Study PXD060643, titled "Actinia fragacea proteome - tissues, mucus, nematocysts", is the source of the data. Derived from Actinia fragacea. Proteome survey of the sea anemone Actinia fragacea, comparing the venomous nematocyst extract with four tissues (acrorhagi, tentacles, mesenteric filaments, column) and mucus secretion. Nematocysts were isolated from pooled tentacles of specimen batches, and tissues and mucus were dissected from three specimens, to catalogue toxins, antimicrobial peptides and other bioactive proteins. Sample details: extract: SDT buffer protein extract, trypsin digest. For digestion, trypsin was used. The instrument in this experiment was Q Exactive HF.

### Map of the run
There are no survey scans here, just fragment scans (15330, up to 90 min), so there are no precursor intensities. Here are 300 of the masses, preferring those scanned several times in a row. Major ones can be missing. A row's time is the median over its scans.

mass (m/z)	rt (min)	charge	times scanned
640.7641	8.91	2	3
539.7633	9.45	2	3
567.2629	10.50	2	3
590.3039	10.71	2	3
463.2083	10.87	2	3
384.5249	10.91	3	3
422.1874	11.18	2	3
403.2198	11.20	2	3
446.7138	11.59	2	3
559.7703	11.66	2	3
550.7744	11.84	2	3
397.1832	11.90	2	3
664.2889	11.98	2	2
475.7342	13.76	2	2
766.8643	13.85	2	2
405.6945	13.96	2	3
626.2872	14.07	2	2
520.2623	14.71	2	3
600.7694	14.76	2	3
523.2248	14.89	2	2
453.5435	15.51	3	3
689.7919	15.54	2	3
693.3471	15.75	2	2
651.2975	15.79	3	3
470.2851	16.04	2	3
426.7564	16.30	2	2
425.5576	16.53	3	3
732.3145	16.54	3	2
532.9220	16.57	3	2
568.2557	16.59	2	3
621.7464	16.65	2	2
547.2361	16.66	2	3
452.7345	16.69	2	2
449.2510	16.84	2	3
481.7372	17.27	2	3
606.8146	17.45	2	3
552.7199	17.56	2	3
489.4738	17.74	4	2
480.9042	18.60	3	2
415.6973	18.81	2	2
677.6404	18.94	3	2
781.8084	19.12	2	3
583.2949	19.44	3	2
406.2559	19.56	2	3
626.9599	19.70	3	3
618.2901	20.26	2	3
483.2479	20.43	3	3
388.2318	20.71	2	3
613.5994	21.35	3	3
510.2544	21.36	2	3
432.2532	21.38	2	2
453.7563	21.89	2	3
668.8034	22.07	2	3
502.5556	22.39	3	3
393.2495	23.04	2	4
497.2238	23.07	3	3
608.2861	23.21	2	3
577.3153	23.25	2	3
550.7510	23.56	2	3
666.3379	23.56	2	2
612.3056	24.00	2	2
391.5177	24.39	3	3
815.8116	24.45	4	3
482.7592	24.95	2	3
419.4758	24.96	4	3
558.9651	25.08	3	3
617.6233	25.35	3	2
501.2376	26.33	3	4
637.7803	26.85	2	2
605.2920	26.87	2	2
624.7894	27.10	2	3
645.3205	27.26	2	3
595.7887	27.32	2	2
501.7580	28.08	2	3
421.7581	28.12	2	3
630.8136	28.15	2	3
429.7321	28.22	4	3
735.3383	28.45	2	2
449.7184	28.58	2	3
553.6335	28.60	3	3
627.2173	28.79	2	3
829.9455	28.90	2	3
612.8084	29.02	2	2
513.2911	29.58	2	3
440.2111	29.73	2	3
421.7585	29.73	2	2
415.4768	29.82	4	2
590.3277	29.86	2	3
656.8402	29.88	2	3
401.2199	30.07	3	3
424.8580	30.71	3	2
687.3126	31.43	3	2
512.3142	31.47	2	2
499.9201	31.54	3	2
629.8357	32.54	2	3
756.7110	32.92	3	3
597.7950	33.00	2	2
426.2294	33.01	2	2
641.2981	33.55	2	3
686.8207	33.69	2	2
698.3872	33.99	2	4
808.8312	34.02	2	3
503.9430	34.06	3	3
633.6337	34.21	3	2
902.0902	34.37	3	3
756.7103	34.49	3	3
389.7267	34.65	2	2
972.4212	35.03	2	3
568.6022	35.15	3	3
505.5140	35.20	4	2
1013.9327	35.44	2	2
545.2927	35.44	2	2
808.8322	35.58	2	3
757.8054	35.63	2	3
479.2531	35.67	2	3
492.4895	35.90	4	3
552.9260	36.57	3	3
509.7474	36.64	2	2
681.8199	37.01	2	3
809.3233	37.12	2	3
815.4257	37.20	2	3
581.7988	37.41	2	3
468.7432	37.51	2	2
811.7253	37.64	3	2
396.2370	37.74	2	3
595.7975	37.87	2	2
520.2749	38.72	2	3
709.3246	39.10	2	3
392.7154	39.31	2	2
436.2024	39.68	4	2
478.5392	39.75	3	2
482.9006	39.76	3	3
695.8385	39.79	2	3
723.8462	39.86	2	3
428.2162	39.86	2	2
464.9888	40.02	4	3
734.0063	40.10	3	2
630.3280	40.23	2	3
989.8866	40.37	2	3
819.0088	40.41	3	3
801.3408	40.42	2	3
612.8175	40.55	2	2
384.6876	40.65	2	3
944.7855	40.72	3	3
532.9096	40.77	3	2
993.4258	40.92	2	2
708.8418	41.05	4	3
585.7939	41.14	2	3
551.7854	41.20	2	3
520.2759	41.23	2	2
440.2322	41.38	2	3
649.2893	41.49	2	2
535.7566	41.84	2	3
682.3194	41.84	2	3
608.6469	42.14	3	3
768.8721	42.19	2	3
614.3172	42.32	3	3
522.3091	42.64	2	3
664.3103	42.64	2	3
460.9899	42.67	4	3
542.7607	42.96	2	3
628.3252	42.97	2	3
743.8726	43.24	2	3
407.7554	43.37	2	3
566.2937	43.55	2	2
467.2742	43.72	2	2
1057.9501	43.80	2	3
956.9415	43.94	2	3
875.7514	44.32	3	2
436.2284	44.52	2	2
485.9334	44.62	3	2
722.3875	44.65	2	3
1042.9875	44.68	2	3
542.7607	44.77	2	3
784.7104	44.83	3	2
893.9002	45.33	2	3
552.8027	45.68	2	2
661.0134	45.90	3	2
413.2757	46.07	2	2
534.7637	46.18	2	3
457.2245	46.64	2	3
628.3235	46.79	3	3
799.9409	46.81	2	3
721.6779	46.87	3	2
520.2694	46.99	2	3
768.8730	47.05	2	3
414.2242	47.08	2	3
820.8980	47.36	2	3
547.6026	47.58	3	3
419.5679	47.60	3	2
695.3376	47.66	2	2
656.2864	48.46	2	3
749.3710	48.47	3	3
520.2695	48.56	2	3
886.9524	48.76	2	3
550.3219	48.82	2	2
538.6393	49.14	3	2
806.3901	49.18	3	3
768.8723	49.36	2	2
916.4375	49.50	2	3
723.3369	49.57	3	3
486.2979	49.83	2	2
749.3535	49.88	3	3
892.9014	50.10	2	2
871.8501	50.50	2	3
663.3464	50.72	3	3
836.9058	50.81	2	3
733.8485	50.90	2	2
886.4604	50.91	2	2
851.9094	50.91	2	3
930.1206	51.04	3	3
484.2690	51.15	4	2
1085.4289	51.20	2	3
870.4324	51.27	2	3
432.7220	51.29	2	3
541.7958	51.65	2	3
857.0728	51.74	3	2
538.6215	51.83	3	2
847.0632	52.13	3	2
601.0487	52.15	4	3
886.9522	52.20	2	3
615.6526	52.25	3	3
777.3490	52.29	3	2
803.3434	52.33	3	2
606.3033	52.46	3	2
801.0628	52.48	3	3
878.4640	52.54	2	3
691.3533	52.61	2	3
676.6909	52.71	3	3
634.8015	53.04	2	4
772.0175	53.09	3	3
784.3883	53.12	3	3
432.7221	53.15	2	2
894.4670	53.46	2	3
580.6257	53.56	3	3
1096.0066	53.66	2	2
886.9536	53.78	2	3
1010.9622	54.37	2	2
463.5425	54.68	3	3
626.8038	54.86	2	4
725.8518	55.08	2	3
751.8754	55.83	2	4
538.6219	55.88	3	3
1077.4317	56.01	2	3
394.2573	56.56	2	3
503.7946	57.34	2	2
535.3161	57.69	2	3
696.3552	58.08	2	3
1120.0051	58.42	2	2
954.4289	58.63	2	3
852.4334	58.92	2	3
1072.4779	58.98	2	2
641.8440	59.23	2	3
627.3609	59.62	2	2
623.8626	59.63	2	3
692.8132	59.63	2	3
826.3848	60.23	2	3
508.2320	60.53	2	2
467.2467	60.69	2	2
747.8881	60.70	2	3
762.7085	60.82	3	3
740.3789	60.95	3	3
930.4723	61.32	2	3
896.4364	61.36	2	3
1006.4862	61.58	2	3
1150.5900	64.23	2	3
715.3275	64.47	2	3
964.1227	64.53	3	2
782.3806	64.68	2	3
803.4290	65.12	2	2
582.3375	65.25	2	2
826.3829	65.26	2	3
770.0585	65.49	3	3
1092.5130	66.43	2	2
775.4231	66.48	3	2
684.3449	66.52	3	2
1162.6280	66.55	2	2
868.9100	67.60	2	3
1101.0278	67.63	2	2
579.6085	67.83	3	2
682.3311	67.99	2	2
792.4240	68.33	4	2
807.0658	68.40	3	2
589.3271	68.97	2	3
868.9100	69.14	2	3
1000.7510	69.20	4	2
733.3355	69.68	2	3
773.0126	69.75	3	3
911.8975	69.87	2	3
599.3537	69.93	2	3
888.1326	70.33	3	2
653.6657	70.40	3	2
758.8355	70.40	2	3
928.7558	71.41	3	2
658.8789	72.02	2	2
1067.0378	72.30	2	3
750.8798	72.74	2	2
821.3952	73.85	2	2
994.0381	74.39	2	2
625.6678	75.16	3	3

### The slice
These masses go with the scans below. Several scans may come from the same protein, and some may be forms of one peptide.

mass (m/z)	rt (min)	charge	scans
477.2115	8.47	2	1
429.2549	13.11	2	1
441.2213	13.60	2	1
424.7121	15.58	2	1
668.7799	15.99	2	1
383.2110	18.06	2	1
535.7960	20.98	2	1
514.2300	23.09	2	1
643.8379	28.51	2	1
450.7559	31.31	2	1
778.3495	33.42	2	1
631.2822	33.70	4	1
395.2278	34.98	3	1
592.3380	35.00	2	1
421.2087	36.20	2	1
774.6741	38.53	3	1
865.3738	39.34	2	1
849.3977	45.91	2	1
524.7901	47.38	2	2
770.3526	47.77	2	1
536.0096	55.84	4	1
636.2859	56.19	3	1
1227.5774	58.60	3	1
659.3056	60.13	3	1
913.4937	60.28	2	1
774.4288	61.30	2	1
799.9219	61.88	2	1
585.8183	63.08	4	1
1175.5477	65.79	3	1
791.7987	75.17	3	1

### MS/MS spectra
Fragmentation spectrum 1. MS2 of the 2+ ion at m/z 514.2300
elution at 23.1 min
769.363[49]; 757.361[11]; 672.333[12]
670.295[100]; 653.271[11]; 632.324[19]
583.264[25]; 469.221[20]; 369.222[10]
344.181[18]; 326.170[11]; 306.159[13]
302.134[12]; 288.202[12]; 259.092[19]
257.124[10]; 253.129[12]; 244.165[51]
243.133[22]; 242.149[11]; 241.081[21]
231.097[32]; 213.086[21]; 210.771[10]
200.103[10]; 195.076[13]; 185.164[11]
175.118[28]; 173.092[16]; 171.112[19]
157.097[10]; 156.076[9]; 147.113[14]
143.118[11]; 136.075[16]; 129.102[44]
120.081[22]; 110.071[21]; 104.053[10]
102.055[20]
Marked peaks:
175.118	y1 +R
306.159	y2 +M
469.221	y3 +Y
583.264	y4 +N
670.295	y5 +S
769.363	y6 +V
259.092	b2 +EE
653.271	y5-NH3
241.081	b2-H2O
102.055	a1
231.097	a2
104.053	Imm-M
136.075	Imm-Y
First choice: EEVSNYMR (confident, 99%)

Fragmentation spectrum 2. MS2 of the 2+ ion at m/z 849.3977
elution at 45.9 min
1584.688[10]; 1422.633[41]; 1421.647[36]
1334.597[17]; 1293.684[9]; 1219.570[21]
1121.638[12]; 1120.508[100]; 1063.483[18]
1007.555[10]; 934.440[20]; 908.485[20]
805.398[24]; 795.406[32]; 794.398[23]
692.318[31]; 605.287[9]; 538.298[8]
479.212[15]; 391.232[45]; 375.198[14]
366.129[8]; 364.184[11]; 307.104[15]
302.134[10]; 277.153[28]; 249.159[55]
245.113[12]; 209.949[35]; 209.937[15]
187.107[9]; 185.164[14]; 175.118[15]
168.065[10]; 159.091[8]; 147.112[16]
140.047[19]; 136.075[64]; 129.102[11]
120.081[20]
Marked peaks:
175.118	y1 +R
375.198	y3 +AE
605.287	y5 +TE
692.318	y6 +S
805.398	y7 +L
934.440	y8 +E
1063.483	y9 +E
1120.508	y10 +G
1219.570	y11 +V
1334.597	y12 +D
1421.647	y13 +S
1584.688	y14 +Y
277.153	b2 +LY
364.184	b3 +S
479.212	b4 +D
249.159	a2
302.134	int SDV
366.129	int YSD
136.075	Imm-Y
First choice: LYSDVGEELSTEAER (confident, 99%)

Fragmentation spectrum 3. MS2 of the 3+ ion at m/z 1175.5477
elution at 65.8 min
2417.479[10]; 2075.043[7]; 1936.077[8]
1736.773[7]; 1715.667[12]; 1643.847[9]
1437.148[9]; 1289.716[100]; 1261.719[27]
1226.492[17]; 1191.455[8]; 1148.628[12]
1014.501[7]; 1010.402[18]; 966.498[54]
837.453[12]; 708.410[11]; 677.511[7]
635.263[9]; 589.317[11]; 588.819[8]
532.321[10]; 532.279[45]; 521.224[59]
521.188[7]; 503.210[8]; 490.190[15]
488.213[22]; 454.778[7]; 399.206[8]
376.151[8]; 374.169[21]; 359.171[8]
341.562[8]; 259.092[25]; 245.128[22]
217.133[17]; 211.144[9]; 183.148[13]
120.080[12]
Marked peaks:
521.224	y4
635.263	y5 +N
1010.402	y8 +PDY
399.206	b3 +NQR
708.410	b6 +PVI
837.453	b7 +E
966.498	b8 +E
532.279	b9²⁺ +P
588.819	b10²⁺ +I
1289.716	b11 +I
1643.847	b15
259.092	y2-H2O
503.210	y4-H2O
1437.148	b27-NH3²⁺
1261.719	a11
183.148	int PI-CO
211.144	int PI
217.133	int PF-CO
245.128	int PF
359.171	int NPF
374.169	int PFE
488.213	int NPFE
490.190	int NPDY
120.080	Imm-F
589.317	b10²⁺ M+1
First choice: NQRPVIEEPIIPEGAQNTGENGGNPDYNPFEE (fairly confident, 90%)

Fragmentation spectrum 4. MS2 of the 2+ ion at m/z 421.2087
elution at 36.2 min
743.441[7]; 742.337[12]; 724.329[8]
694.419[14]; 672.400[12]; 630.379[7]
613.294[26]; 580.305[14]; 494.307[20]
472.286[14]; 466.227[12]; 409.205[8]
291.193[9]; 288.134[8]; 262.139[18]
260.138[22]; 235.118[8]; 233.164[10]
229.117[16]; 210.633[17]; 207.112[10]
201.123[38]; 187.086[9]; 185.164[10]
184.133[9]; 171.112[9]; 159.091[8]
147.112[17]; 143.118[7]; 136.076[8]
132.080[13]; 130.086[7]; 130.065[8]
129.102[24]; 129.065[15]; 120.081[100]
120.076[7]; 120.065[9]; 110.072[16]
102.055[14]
Marked peaks:
147.112	y1 +K
262.139	y2 +D
409.205	y3 +F
466.227	y4 +G
613.294	y5 +F
742.337	y6 +E
229.117	b2 +VE
129.102	y1-H2O
130.086	y1-NH3
724.329	y6-H2O
201.123	a2
102.055	Imm-E
120.081	Imm-F
First choice: VEFGFDK (confident, 99%)

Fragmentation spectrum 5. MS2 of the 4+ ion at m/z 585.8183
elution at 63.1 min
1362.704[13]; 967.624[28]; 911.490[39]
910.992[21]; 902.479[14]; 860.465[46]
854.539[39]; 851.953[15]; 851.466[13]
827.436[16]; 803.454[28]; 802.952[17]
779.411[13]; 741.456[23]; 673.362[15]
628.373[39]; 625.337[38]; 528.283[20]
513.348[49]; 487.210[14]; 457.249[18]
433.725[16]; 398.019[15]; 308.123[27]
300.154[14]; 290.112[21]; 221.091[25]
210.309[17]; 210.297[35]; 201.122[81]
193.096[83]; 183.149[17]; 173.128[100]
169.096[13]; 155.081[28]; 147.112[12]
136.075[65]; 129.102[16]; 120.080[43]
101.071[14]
Marked peaks:
147.112	y1 +K
513.348	y4 +LRP
628.373	y5 +D
741.456	y6 +L
854.539	y7 +L
967.624	y8 +I
802.952	y14²⁺
860.465	y15²⁺ +D
910.992	y16²⁺ +T
221.091	b2 +GY
308.123	b3 +S
129.102	y1-H2O
851.466	y15-H2O²⁺
851.953	y15-NH3²⁺
902.479	y16-NH3²⁺
290.112	b3-H2O
193.096	a2
173.128	int SL-CO
201.122	int SL
136.075	Imm-Y
803.454	y14²⁺ M+1
911.490	y16²⁺ M+1
First choice: GYSLVTDGTDNHLILLDLRPK (confident, 99%)

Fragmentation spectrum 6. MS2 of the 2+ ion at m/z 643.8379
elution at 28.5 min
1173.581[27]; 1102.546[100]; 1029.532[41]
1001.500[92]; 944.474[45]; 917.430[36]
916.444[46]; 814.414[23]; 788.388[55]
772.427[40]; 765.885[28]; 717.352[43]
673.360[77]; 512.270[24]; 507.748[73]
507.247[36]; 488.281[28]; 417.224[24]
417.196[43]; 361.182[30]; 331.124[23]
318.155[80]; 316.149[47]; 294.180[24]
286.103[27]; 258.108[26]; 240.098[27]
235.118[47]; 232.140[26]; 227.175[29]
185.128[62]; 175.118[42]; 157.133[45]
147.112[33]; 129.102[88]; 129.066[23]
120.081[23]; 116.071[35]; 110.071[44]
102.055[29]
Marked peaks:
175.118	y1 +R
488.281	y4 +AIE
673.360	y6 +NA
772.427	y7 +V
944.474	y9 +GD
1001.500	y10 +G
1102.546	y11 +T
1173.581	y12 +A
185.128	b2 +IA
157.133	a2
331.124	int TGGD
102.055	Imm-E
First choice: IATGGDVNAAIER (confident, 99%)

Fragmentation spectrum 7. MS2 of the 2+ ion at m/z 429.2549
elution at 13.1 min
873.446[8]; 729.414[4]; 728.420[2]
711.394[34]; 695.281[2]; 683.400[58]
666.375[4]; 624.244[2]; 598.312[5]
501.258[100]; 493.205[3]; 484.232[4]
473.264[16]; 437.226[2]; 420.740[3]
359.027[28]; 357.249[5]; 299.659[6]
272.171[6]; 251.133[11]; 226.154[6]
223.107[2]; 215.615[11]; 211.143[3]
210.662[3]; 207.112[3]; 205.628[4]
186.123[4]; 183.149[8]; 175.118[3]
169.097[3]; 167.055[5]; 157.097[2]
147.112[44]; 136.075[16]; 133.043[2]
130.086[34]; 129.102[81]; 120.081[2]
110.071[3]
Marked peaks:
147.112	y1 +K
357.249	y3 +PI
729.414	y6 +DKE
501.258	b4
251.133	b4²⁺
598.312	b5 +P
299.659	b5²⁺
711.394	b6 +I
129.102	y1-H2O
130.086	y1-NH3
484.232	b4-NH3
473.264	a4
683.400	a6
420.740	prec-NH3²⁺
183.149	int PI-CO
211.143	int PI
First choice: KDKEPIK (tentative, 50%) / VNMRPIK (doubtful, 10%) / none of these (tentative, 40%)
More than one sequence is compatible with the scan.

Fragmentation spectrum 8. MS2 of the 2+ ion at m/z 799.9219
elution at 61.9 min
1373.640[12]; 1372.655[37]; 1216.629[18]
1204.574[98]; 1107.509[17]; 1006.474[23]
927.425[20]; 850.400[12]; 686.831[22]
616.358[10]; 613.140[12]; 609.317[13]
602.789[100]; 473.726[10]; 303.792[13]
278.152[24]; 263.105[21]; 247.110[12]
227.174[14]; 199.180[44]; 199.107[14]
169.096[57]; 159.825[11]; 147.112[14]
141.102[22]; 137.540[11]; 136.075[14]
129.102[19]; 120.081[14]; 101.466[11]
Marked peaks:
147.112	y1 +K
278.152	y2 +M
1006.474	y8
1107.509	y9 +T
1204.574	y10 +P
602.789	y10²⁺
1372.655	y12 +PA
686.831	y12²⁺
227.174	b2 +LI
129.102	y1-H2O
199.180	a2
141.102	int PA-CO
169.096	int PA
199.107	int PT
609.317	int PAPTLE
First choice: LIPAPTLEEELDMK (fairly confident, 90%)

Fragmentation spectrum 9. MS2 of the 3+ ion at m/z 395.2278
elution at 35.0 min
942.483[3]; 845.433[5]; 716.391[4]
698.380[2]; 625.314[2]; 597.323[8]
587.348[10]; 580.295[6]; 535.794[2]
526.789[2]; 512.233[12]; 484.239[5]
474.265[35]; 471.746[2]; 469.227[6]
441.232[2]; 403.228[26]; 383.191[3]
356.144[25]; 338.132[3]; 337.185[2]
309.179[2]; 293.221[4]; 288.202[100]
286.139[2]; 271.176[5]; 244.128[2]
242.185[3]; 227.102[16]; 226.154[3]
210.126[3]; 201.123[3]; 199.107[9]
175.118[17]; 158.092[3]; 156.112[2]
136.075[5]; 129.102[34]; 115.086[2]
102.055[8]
Marked peaks:
175.118	y1 +R
288.202	y2 +L
403.228	y3 +D
474.265	y4 +A
587.348	y5 +L
716.391	y6 +E
845.433	y7 +E
942.483	y8 +P
471.746	y8²⁺
535.794	y9²⁺ +K
242.185	b2 +LK
597.323	b5 +PEE
158.092	y1-NH3
271.176	y2-NH3
698.380	y6-H2O
526.789	y9-H2O²⁺
580.295	b5-NH3
199.107	int PE-CO
226.154	int KP
227.102	int PE
338.132	int PEE-H2O
356.144	int PEE
469.227	int PEEL
484.239	int KPEE
102.055	Imm-E
First choice: LKPEELADLR (confident, 99%)

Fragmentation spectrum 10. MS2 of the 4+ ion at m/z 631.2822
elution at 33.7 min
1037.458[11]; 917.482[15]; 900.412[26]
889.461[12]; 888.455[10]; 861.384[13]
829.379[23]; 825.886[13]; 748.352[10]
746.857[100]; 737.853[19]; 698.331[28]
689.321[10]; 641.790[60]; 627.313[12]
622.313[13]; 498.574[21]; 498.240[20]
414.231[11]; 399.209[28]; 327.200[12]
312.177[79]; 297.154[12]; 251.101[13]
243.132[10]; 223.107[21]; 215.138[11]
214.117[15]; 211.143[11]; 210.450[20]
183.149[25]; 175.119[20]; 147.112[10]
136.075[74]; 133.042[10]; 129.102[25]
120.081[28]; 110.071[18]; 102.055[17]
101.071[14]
Marked peaks:
175.119	y1 +R
399.209	y3 +HS
627.313	y5 +LD
829.379	y7 +SD
900.412	y8 +A
641.790	y12²⁺
698.331	y13²⁺ +L
746.857	y14²⁺ +P
498.240	y14³⁺
825.886	y16²⁺ +GT
251.101	b2 +YS
689.321	y13-H2O²⁺
737.853	y14-H2O²⁺
223.107	a2
183.149	int PL-CO
211.143	int PL
215.138	int LT
101.071	Imm-Q
102.055	Imm-E
110.071	Imm-H
120.081	Imm-F
133.042	Imm-C(cam)
136.075	Imm-Y
498.574	y14³⁺ M+1
First choice: YSGC[Carbamidomethyl]FQEGTPLTGSHASDLDHSR (confident, 99%)

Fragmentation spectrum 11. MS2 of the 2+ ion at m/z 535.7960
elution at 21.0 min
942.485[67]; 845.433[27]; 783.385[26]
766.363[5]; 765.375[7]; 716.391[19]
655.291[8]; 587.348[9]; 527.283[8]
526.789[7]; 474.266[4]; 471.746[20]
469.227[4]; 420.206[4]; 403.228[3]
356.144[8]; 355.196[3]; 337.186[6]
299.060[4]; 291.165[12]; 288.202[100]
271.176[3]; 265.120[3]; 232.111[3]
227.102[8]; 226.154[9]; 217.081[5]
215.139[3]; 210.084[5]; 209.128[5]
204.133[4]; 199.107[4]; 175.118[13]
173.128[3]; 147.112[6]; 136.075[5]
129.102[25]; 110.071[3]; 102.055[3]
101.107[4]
Against scan 9, the neutral mass is about 113.08 Da lighter. Shared peaks include scan 9's y2, y3, y4, y5, y6, y7, y8 and y8²⁺.
Marked peaks:
175.118	y1 +R
288.202	y2 +L
403.228	y3 +D
474.266	y4 +A
587.348	y5 +L
716.391	y6 +E
845.433	y7 +E
942.485	y8 +P
471.746	y8²⁺
226.154	b2 +KP
355.196	b3 +E
783.385	b7
271.176	y2-NH3
209.128	b2-NH3
337.186	b3-H2O
765.375	b7-H2O
766.363	b7-NH3
101.107	a1
526.789	prec-H2O²⁺
527.283	prec-NH3²⁺
199.107	int PE-CO
227.102	int PE
356.144	int PEE
469.227	int PEEL
655.291	int PEELAD
102.055	Imm-E
First choice: KPEELADLR (confident, 99%)

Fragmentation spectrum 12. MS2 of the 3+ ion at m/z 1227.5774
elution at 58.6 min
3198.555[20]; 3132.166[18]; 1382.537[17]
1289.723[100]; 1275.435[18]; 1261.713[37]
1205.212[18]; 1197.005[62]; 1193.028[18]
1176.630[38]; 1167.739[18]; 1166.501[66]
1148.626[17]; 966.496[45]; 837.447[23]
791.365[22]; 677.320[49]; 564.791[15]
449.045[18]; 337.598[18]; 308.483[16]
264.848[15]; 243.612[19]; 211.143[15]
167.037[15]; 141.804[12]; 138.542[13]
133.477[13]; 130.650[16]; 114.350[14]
Relative to scan 3, the neutral mass is about 156.09 Da heavier. The peaks in common include that scan's b7, b8 and b11. Moved by the same mass: scan 3's y4 to 677.320 (y5 here), y5 to 791.365 (y6 here), y8 to 1166.501 (y9 here).
Marked peaks:
677.320	y5
791.365	y6 +N
1166.501	y9 +PDY
837.447	b7
966.496	b8 +E
1176.630	b10 +PI
1289.723	b11 +I
1261.713	a11
211.143	int PI
First choice: NQRPVIEEPIIPEGAQNTGENGGNPDYNPFEER (tentative, 60%) / none of these (tentative, 40%)

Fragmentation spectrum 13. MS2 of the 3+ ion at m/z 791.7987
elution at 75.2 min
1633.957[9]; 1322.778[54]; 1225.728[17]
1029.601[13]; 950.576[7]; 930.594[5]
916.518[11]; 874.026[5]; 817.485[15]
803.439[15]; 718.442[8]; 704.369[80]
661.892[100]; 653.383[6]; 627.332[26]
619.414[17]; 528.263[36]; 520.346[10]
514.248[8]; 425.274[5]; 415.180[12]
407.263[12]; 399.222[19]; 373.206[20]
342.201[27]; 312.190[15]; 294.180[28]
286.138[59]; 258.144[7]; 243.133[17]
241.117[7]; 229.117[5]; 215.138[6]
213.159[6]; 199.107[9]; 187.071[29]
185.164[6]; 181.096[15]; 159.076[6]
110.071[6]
Marked peaks:
373.206	y3 +PEK
704.369	y6 +PPH
803.439	y7 +V
916.518	y8 +L
1029.601	y9 +I
1225.728	y11 +PV
1322.778	y12 +P
661.892	y12²⁺
1633.957	y15 +PTL
817.485	y15²⁺
874.026	y16²⁺ +I
187.071	b2 +DA
286.138	b3 +V
399.222	b4 +I
528.263	b5 +E
627.332	b6 +V
653.383	y12-NH3²⁺
159.076	a2
258.144	a3
181.096	int PT-H2O
185.164	int VI-CO
199.107	int PT
213.159	int VI
215.138	int TL
229.117	int EV
243.133	int IE
294.180	int PPV
312.190	int IPT
342.201	int VIE
407.263	int LPPV
425.274	int IPTL
520.346	int PPVIL
619.414	int PPVILV
110.071	Imm-H
First choice: DAVIEVIPTLPPVILVPPHPEK (confident, 99%)

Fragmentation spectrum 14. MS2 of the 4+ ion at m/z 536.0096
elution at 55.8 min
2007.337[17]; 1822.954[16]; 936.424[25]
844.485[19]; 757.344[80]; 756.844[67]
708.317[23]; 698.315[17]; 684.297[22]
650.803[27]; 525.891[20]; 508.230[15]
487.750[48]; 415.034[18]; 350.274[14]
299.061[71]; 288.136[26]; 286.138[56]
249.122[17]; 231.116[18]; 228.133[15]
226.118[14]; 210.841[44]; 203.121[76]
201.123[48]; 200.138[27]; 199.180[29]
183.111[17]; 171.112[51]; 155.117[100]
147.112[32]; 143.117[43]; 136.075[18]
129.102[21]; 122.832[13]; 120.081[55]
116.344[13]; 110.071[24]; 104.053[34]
Marked peaks:
147.112	y1 +K
698.315	y6
936.424	y8 +TH
650.803	y12²⁺
708.317	y13²⁺ +D
756.844	y14²⁺ +P
231.116	b2 +VM
288.136	b3 +G
129.102	y1-H2O
203.121	a2
286.138	int GLD
104.053	Imm-M
110.071	Imm-H
120.081	Imm-F
757.344	y14²⁺ M+1
First choice: VMGLDLPDGGHLTHGFMTDK (fairly confident, 90%)

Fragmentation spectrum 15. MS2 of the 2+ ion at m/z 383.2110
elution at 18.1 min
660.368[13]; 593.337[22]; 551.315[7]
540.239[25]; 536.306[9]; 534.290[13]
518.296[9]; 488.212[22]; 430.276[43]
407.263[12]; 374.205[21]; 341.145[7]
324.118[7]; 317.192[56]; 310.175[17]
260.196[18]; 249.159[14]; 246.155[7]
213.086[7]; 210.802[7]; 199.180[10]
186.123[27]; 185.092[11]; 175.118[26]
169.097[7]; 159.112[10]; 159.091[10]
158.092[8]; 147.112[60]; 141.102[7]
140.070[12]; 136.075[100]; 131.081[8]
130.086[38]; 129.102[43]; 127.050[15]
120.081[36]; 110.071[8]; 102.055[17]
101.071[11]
Marked peaks: -
First choice: no confident match

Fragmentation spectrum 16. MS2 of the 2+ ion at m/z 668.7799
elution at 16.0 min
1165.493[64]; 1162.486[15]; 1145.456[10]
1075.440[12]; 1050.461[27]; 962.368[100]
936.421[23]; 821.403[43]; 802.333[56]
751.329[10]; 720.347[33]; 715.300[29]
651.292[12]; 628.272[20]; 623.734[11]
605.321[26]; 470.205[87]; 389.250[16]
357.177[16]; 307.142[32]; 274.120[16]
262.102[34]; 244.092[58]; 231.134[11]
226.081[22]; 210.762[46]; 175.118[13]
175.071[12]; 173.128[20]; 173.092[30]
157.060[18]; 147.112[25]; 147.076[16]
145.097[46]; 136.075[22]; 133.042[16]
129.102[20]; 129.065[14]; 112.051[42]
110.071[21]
Marked peaks:
147.112	y1 +K
307.142	y2 +C[Carbamidomethyl]
470.205	y3 +Y
628.272	y5 +GT
715.300	y6 +S
802.333	y7 +S
962.368	y8 +C[Carbamidomethyl]
1075.440	y9 +L
1162.486	y10 +S
175.071	b2 +SS
262.102	b3 +S
129.102	y1-H2O
1145.456	y10-NH3
157.060	b2-H2O
244.092	b3-H2O
357.177	b4-H2O
147.076	a2
274.120	int LC[Carbamidomethyl]
133.042	Imm-C(cam)
136.075	Imm-Y
First choice: SSSLC[Carbamidomethyl]SSGTYC[Carbamidomethyl]K (confident, 99%)

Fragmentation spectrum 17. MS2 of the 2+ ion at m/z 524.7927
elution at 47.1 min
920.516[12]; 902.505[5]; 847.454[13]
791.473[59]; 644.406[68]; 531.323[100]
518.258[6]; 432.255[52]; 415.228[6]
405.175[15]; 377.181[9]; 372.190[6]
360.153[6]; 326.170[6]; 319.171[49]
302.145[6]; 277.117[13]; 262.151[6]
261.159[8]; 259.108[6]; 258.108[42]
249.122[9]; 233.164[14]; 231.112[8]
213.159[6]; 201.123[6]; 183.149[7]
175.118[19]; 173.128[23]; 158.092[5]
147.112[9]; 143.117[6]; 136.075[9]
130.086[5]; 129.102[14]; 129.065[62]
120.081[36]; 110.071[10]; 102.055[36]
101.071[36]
Marked peaks:
175.118	y1 +R
262.151	y2 +S
319.171	y3 +G
432.255	y4 +L
531.323	y5 +V
644.406	y6 +I
791.473	y7 +F
920.516	y8 +E
129.065	b2 +GA
258.108	b3 +E
405.175	b4 +F
518.258	b5 +I
158.092	y1-NH3
302.145	y3-NH3
415.228	y4-NH3
902.505	y8-H2O
101.071	a2
377.181	a4
213.159	int IV
233.164	int FI-CO
249.122	int EF-CO
259.108	int EF-H2O
261.159	int FI
277.117	int EF
102.055	Imm-E
120.081	Imm-F
First choice: GAEFIVLGSR (confident, 99%)

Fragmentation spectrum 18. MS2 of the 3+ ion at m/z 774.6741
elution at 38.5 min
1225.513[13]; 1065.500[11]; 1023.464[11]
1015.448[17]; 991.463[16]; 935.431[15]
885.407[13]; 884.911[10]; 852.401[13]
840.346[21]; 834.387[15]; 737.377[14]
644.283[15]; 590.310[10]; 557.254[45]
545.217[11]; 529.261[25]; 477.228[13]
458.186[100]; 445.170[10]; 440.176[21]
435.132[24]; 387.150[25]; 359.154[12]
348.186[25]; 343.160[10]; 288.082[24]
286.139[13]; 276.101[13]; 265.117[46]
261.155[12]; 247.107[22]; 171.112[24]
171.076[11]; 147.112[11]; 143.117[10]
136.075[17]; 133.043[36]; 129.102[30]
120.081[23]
Marked peaks:
147.112	y1 +K
261.155	y2 +N
348.186	y3 +S
477.228	y4 +E
590.310	y5 +L
737.377	y6 +F
852.401	y7 +D
1225.513	y10 +EDE
834.387	y14²⁺
884.911	y15²⁺ +T
935.431	y16²⁺ +T
1015.448	y17²⁺ +C[Carbamidomethyl]
129.102	y1-H2O
435.132	b3-H2O
265.117	a2
120.081	Imm-F
133.043	Imm-C(cam)
136.075	Imm-Y
885.407	y15²⁺ M+1
First choice: EYC[Carbamidomethyl]TTTVNKEDEDFLESNK (confident, 99%)

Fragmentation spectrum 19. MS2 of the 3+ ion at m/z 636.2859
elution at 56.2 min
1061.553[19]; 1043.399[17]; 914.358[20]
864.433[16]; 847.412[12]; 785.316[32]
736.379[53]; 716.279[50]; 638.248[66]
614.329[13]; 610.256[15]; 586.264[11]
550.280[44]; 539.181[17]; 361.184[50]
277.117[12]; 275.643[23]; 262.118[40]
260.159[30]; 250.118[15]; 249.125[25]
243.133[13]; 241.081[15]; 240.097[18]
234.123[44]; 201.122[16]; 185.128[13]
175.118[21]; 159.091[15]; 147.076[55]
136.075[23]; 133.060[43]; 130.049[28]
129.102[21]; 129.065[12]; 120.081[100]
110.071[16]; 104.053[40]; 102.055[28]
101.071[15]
Marked peaks:
175.118	y1 +R
550.280	y4 +PMF
275.643	y4²⁺
736.379	y6 +VS
864.433	y7 +Q
539.181	b5
638.248	b6 +V
785.316	b7 +F
914.358	b8 +E
1043.399	b9 +E
847.412	y7-NH3
610.256	a6
277.117	int FE
361.184	int NVF
101.071	Imm-Q
102.055	Imm-E
104.053	Imm-M
110.071	Imm-H
120.081	Imm-F
First choice: DGHDNVFEEQVSPMFR (confident, 99%)

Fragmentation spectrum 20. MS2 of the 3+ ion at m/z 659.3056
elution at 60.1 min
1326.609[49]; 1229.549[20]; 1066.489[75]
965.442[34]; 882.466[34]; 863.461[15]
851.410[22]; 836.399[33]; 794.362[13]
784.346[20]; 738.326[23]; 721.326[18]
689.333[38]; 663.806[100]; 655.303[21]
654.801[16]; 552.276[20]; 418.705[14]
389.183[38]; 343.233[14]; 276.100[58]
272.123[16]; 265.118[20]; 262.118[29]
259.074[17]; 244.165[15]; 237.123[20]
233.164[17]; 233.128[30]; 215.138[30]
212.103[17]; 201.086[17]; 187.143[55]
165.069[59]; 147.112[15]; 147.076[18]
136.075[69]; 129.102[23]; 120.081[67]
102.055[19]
Marked peaks:
552.276	y4
689.333	y5 +H
836.399	y6 +F
418.705	y6²⁺
965.442	y7 +E
1066.489	y8 +T
1229.549	y9 +Y
1326.609	y10 +P
663.806	y10²⁺
794.362	y12²⁺ +FN
276.100	b2 +M[Oxidation]Q
389.183	b3 +I
654.801	y10-H2O²⁺
212.103	b2-CH4SO
259.074	b2-NH3
262.118	int FN
102.055	Imm-E
120.081	Imm-F
136.075	Imm-Y
First choice: M[Oxidation]QIFNPYTEFHEFTR (confident, 99%)
Probable co-eluting peptide: YTFKDEPLEIEDAFEK, charge 3, m/z 658.65; its peaks: y1 147.112, b2 265.118, b5 655.303, y6 738.326, b6 784.346, y7 851.410

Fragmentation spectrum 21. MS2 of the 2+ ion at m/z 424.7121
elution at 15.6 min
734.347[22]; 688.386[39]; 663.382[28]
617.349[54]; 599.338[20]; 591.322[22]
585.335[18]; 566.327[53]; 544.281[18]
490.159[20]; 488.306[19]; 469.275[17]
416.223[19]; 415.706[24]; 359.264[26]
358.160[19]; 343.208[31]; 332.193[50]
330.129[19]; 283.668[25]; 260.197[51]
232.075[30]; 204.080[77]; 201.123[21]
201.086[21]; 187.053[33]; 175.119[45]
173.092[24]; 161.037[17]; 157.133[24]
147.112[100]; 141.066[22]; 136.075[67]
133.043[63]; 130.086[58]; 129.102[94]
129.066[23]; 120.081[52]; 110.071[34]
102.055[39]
Marked peaks:
147.112	y1 +K
260.197	y2 +L
359.264	y3 +V
488.306	y4 +E
617.349	y5 +E
688.386	y6 +A
232.075	b2 +C[Carbamidomethyl]A
490.159	b4 +EE
129.102	y1-H2O
130.086	y1-NH3
599.338	y5-H2O
133.043	a1
204.080	a2
415.706	prec-H2O²⁺
173.092	int AE-CO
201.086	int AE
330.129	int AEE
358.160	int EEV
102.055	Imm-E
First choice: C[Carbamidomethyl]AEEVLK (confident, 99%)

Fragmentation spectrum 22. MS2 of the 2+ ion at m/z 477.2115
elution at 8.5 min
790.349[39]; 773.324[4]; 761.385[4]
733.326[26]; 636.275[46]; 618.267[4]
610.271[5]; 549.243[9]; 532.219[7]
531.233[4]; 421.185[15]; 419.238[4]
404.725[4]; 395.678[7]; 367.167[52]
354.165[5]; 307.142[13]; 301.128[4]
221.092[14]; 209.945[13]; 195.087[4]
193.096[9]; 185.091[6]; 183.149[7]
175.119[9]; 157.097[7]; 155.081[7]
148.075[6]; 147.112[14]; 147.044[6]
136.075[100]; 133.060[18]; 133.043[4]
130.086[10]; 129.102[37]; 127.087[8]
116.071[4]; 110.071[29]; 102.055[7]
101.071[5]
Marked peaks:
147.112	y1 +K
307.142	y2 +C[Carbamidomethyl]
421.185	y3 +N
549.243	y4 +Q
636.275	y5 +S
733.326	y6 +P
367.167	y6²⁺
790.349	y7 +G
395.678	y7²⁺
221.092	b2 +YG
129.102	y1-H2O
130.086	y1-NH3
531.233	y4-H2O
532.219	y4-NH3
618.267	y5-H2O
773.324	y7-NH3
193.096	a2
127.087	int GP-CO
155.081	int GP
157.097	int PS-CO
185.091	int PS
101.071	Imm-Q
133.043	Imm-C(cam)
136.075	Imm-Y
First choice: YGPSQNC[Carbamidomethyl]K (confident, 99%)

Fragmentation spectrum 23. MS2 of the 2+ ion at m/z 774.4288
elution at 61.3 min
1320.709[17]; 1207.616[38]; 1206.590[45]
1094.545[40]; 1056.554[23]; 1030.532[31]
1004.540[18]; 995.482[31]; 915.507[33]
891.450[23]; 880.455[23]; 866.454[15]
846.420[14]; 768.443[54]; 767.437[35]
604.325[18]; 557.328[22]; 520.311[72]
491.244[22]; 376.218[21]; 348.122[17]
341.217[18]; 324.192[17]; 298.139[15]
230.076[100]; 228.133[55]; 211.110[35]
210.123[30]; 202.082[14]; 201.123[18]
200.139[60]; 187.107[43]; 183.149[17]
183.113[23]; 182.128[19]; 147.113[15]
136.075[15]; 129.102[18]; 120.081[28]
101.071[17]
Marked peaks:
147.113	y1 +K
520.311	y4 +PYI
880.455	y7 +SC[Carbamidomethyl]L
995.482	y8 +D
1094.545	y9 +V
604.325	y10²⁺ +I
1320.709	y11 +I
228.133	b2 +QV
341.217	b3 +I
129.102	y1-H2O
210.123	b2-H2O
324.192	b3-NH3
101.071	a1
200.139	a2
136.075	Imm-Y
First choice: QVIIVDSC[Carbamidomethyl]LPYIK (confident, 99%)

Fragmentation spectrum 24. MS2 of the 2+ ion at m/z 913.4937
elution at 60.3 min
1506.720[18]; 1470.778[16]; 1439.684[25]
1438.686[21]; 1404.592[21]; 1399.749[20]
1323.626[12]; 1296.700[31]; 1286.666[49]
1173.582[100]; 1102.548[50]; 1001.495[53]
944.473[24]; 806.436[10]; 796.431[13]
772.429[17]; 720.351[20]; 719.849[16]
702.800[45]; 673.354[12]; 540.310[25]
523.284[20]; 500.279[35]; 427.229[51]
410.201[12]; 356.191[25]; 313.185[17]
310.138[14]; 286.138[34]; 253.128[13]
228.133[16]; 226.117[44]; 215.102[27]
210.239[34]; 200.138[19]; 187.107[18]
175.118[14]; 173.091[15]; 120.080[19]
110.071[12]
Against scan 6, the neutral mass is about 539.31 Da heavier. Shared peaks include that scan's y1, y6, y7, y9, y10, y11 and y12.
Marked peaks:
175.118	y1 +R
673.354	y6
772.429	y7 +V
944.473	y9 +GD
1001.495	y10 +G
1102.548	y11 +T
1173.582	y12 +A
1286.666	y13 +I
1399.749	y14 +L
1470.778	y15 +A
228.133	b2 +NI
356.191	b3 +Q
427.229	b4 +A
540.310	b5 +L
410.201	b4-NH3
523.284	b5-NH3
200.138	a2
173.091	int AT
187.107	int DV-CO
215.102	int DV
313.185	int IQA
First choice: NIQALIATGGDVNAAIER (confident, 99%)

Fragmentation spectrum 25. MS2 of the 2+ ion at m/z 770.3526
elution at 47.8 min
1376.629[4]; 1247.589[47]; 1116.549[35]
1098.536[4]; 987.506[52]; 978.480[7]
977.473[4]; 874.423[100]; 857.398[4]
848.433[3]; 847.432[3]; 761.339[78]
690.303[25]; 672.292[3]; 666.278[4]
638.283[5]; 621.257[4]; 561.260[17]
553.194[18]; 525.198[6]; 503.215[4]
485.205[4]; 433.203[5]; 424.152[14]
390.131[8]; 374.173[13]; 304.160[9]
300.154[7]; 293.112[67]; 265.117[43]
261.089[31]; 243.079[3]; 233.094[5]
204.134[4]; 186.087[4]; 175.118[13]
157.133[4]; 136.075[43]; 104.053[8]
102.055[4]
Marked peaks:
175.118	y1 +R
304.160	y2 +E
433.203	y3 +E
561.260	y4 +Q
690.303	y5 +E
761.339	y6 +A
874.423	y7 +L
987.506	y8 +I
1116.549	y9 +E
1247.589	y10 +M
1376.629	y11 +E
293.112	b2 +YE
424.152	b3 +M
553.194	b4 +E
666.278	b5 +I
672.292	y5-H2O
857.398	y7-NH3
1098.536	y9-H2O
265.117	a2
525.198	a4
638.283	a5
233.094	int EM-CO
243.079	int EM-H2O
261.089	int EM
374.173	int MEI
390.131	int EME
503.215	int EMEI
102.055	Imm-E
104.053	Imm-M
136.075	Imm-Y
First choice: YEMEILAEQEER (confident, 99%)

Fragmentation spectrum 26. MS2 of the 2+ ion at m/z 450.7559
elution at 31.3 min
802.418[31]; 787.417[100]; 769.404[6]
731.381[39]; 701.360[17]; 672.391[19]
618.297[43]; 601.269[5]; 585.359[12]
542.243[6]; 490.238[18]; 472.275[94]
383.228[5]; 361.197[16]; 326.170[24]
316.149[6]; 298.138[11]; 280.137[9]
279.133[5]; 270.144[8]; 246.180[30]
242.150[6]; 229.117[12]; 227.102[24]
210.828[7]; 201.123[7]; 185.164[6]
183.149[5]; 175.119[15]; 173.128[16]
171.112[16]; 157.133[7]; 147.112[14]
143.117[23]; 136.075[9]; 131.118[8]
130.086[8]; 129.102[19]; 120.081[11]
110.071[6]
Marked peaks:
472.275	y4
585.359	y5 +L
672.391	y6 +S
787.417	y7 +D
229.117	b2 +ID
316.149	b3 +S
769.404	b7
298.138	b3-H2O
201.123	a2
326.170	int LDP
First choice: IDSLDPKL (confident, 98%)

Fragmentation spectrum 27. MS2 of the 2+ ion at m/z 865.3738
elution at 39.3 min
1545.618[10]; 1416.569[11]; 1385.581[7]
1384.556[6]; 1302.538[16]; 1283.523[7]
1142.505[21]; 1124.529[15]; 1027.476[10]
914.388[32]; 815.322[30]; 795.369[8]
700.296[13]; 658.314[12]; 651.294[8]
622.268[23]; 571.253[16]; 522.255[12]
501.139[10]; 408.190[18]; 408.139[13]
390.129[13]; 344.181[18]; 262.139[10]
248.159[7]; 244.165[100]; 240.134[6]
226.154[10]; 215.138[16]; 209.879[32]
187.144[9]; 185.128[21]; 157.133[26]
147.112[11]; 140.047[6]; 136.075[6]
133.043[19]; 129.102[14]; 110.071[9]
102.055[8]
Marked peaks: -
First choice: unknown

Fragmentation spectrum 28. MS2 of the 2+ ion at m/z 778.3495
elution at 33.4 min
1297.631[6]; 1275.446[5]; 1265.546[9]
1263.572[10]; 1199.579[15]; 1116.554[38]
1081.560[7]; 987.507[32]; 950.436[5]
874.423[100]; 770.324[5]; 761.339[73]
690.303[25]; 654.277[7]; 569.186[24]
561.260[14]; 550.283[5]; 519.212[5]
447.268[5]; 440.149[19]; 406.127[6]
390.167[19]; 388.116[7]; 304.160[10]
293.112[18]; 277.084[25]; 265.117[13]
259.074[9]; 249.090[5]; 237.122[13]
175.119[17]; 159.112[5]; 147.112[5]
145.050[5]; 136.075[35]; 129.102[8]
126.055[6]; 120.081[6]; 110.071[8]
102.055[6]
Compared with scan 25, this peptide measures about 15.99 Da heavier. Recurring here: scan 25's y1, y2, y4, y5, y6, y7, y8 and y9. Moved by the same mass: that scan's b3 to 440.149, b4 to 569.186.
Marked peaks:
175.119	y1 +R
304.160	y2 +E
561.260	y4 +QE
690.303	y5 +E
761.339	y6 +A
874.423	y7 +L
987.507	y8 +I
1116.554	y9 +E
293.112	b2 +YE
440.149	b3 +M[Oxidation]
569.186	b4 +E
1199.579	y10-CH4SO
265.117	a2
249.090	int EM[Oxidation]-CO
259.074	int EM[Oxidation]-H2O
277.084	int EM[Oxidation]
388.116	int EM[Oxidation]E-H2O
390.167	int M[Oxidation]EI
406.127	int EM[Oxidation]E
519.212	int EM[Oxidation]EI
102.055	Imm-E
136.075	Imm-Y
First choice: YEM[Oxidation]EILAEQEER (confident, 99%)

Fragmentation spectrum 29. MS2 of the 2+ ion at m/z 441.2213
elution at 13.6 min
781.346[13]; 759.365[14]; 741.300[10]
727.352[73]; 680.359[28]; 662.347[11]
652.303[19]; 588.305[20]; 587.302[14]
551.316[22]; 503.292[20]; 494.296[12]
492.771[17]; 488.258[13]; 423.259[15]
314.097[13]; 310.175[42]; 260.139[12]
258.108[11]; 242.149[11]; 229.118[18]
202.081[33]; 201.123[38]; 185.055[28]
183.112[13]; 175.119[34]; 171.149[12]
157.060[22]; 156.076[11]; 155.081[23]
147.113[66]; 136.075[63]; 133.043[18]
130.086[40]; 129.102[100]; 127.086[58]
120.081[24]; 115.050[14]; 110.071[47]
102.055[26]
Marked peaks:
147.113	y1 +K
310.175	y2 +Y
423.259	y3 +L
494.296	y4 +A
551.316	y5 +G
680.359	y6 +E
202.081	b2 +SN
129.102	y1-H2O
130.086	y1-NH3
662.347	y6-H2O
185.055	b2-NH3
314.097	b3-NH3
242.149	int GAL
258.108	int EGA
102.055	Imm-E
136.075	Imm-Y
First choice: SNEGALYK (confident, 99%)

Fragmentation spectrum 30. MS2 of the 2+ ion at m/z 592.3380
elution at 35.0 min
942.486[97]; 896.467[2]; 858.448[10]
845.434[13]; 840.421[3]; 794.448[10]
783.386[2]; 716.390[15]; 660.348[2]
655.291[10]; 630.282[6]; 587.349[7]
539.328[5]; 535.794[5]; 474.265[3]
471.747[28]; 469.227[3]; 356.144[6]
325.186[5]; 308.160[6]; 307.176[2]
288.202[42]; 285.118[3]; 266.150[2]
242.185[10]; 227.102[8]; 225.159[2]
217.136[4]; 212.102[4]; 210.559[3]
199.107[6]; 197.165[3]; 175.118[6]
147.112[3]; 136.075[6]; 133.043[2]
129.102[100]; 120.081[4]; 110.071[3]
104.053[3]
Same neutral mass as scan 9, at another charge and at about the same time. Shared peaks include that scan's y2, y4, y5, y6, y7, y8, y8²⁺ and y9²⁺.
Marked peaks:
175.118	y1 +R
288.202	y2 +L
474.265	y4 +AD
587.349	y5 +L
716.390	y6 +E
845.434	y7 +E
942.486	y8 +P
471.747	y8²⁺
535.794	y9²⁺ +K
242.185	b2 +LK
896.467	b8
225.159	b2-NH3
199.107	int PE-CO
227.102	int PE
356.144	int PEE
469.227	int PEEL
655.291	int PEELAD
First choice: LKPEELADLR (confident, 99%)

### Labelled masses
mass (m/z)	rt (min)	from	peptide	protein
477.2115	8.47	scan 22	YGPSQNC[Carbamidomethyl]K	Collagen alpha-1(XII) chain-like isoform X3 (A0A6P8HP21)
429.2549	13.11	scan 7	KDKEPIK (only a guess)	Uncharacterized protein LOC116296258 (A0A6P8HXN1), if the peptide is right
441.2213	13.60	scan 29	SNEGALYK	Hephaestin-like protein isoform X1 (A0A6P8J5W3)
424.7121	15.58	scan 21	C[Carbamidomethyl]AEEVLK	Ankyrin-3-like (A0A6P8H994)
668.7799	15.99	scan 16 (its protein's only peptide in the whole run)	SSSLC[Carbamidomethyl]SSGTYC[Carbamidomethyl]K	Cysteine-rich with EGF-like domain protein 2 isoform X1 (A0A6P8IU30) (rests on one peptide)
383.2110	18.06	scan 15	unassigned	-
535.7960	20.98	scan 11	KPEELADLR	Neurocalcin homolog isoform X1 (A0A6P8IWQ5)
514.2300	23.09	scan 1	EEVSNYMR	peptidylprolyl isomerase (A0A6P8HK74)
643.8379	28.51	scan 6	IATGGDVNAAIER	Ubiquilin (A0A6P8IDY6)
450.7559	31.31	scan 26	IDSLDPKL	Uncharacterized protein LOC116296258 (A0A6P8HXN1)
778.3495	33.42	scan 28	YEM[Oxidation]EILAEQEER	EF-hand domain-containing protein D2-like (A0A6P8HVH6)
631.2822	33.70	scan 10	YSGC[Carbamidomethyl]FQEGTPLTGSHASDLDHSR	Ankyrin-3-like (A0A6P8H994)
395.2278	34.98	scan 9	LKPEELADLR	Neurocalcin homolog isoform X1 (A0A6P8IWQ5)
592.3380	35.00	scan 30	LKPEELADLR	Neurocalcin homolog isoform X1 (A0A6P8IWQ5)
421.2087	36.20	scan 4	VEFGFDK	Collagen alpha-1(XII) chain-like isoform X3 (A0A6P8HP21)
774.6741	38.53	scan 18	EYC[Carbamidomethyl]TTTVNKEDEDFLESNK	Hephaestin-like protein isoform X1 (A0A6P8J5W3)
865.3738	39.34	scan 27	unassigned	-
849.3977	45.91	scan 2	LYSDVGEELSTEAER	Hypoxia up-regulated protein 1 (A0A6P8H4W9)
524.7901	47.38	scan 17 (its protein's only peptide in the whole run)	GAEFIVLGSR	Uncharacterized protein LOC116304096 (A0A6P8IR66) (rests on one peptide)
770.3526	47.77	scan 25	YEMEILAEQEER	EF-hand domain-containing protein D2-like (A0A6P8HVH6)
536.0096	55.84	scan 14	VMGLDLPDGGHLTHGFMTDK	Serine hydroxymethyltransferase (A0A6P8HQA2)
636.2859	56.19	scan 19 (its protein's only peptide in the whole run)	DGHDNVFEEQVSPMFR	FERM, ARHGEF and pleckstrin domain-containing protein 1-like (A0A6P8HFU6) (rests on one peptide)
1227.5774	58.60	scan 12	NQRPVIEEPIIPEGAQNTGENGGNPDYNPFEER (uncertain)	Uncharacterized protein LOC116303478 isoform X1 (A0A6P8IRM0), if the peptide is right
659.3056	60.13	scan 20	M[Oxidation]QIFNPYTEFHEFTR	EF-hand domain-containing protein D2-like (A0A6P8HVH6)
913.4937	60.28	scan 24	NIQALIATGGDVNAAIER	Ubiquilin (A0A6P8IDY6)
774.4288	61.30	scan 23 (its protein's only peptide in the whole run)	QVIIVDSC[Carbamidomethyl]LPYIK	alpha-mannosidase (A0A6P8J3R6) (rests on one peptide)
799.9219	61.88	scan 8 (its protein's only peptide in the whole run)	LIPAPTLEEELDMK	Uncharacterized protein LOC116291958 (A0A6P8HF54) (rests on one peptide)
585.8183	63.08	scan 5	GYSLVTDGTDNHLILLDLRPK	Serine hydroxymethyltransferase (A0A6P8HQA2)
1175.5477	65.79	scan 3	NQRPVIEEPIIPEGAQNTGENGGNPDYNPFEE	Uncharacterized protein LOC116303478 isoform X1 (A0A6P8IRM0)
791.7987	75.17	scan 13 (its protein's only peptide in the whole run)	DAVIEVIPTLPPVILVPPHPEK	Hemicentin-1-like (A0A6P8IMS7) (rests on one peptide)

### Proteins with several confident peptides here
- Scans 4 and 22: 2 peptides of Collagen alpha-1(XII) chain-like isoform X3 (LOC116294037, A0A6P8HP21, Actinia tenebrosa). These scans cover residues 246-253 and 503-509 of its 1310 residues.
- Scans 5 and 14: 2 peptides of Serine hydroxymethyltransferase (LOC116294984, A0A6P8HQA2, Actinia tenebrosa). These scans cover residues 131-150 and 338-358 of its 473 residues.
- Scans 6 and 24: 2 peptides of Ubiquilin (LOC116300096, A0A6P8IDY6, Actinia tenebrosa). These scans cover residues 566-583 of its 586 residues.
- Scans 9, 11 and 30: 2 peptides of Neurocalcin homolog isoform X1 (LOC116305731, A0A6P8IWQ5, Actinia tenebrosa). These scans cover residues 8-17 of its 193 residues.
- Scans 10 and 21: 2 peptides of Ankyrin-3-like (LOC116290152, A0A6P8H994, Actinia tenebrosa). These scans cover residues 883-905 and 1458-1464 of its 1627 residues.
- Scans 18 and 29: 2 peptides of Hephaestin-like protein isoform X1 (LOC116308768, A0A6P8J5W3, Actinia tenebrosa). These scans cover residues 500-507 and 965-983 of its 1123 residues.
- Scans 20, 25 and 28: 2 peptides of EF-hand domain-containing protein D2-like (LOC116296524, A0A6P8HVH6, Actinia tenebrosa). These scans cover residues 29-43 and 159-170 of its 195 residues.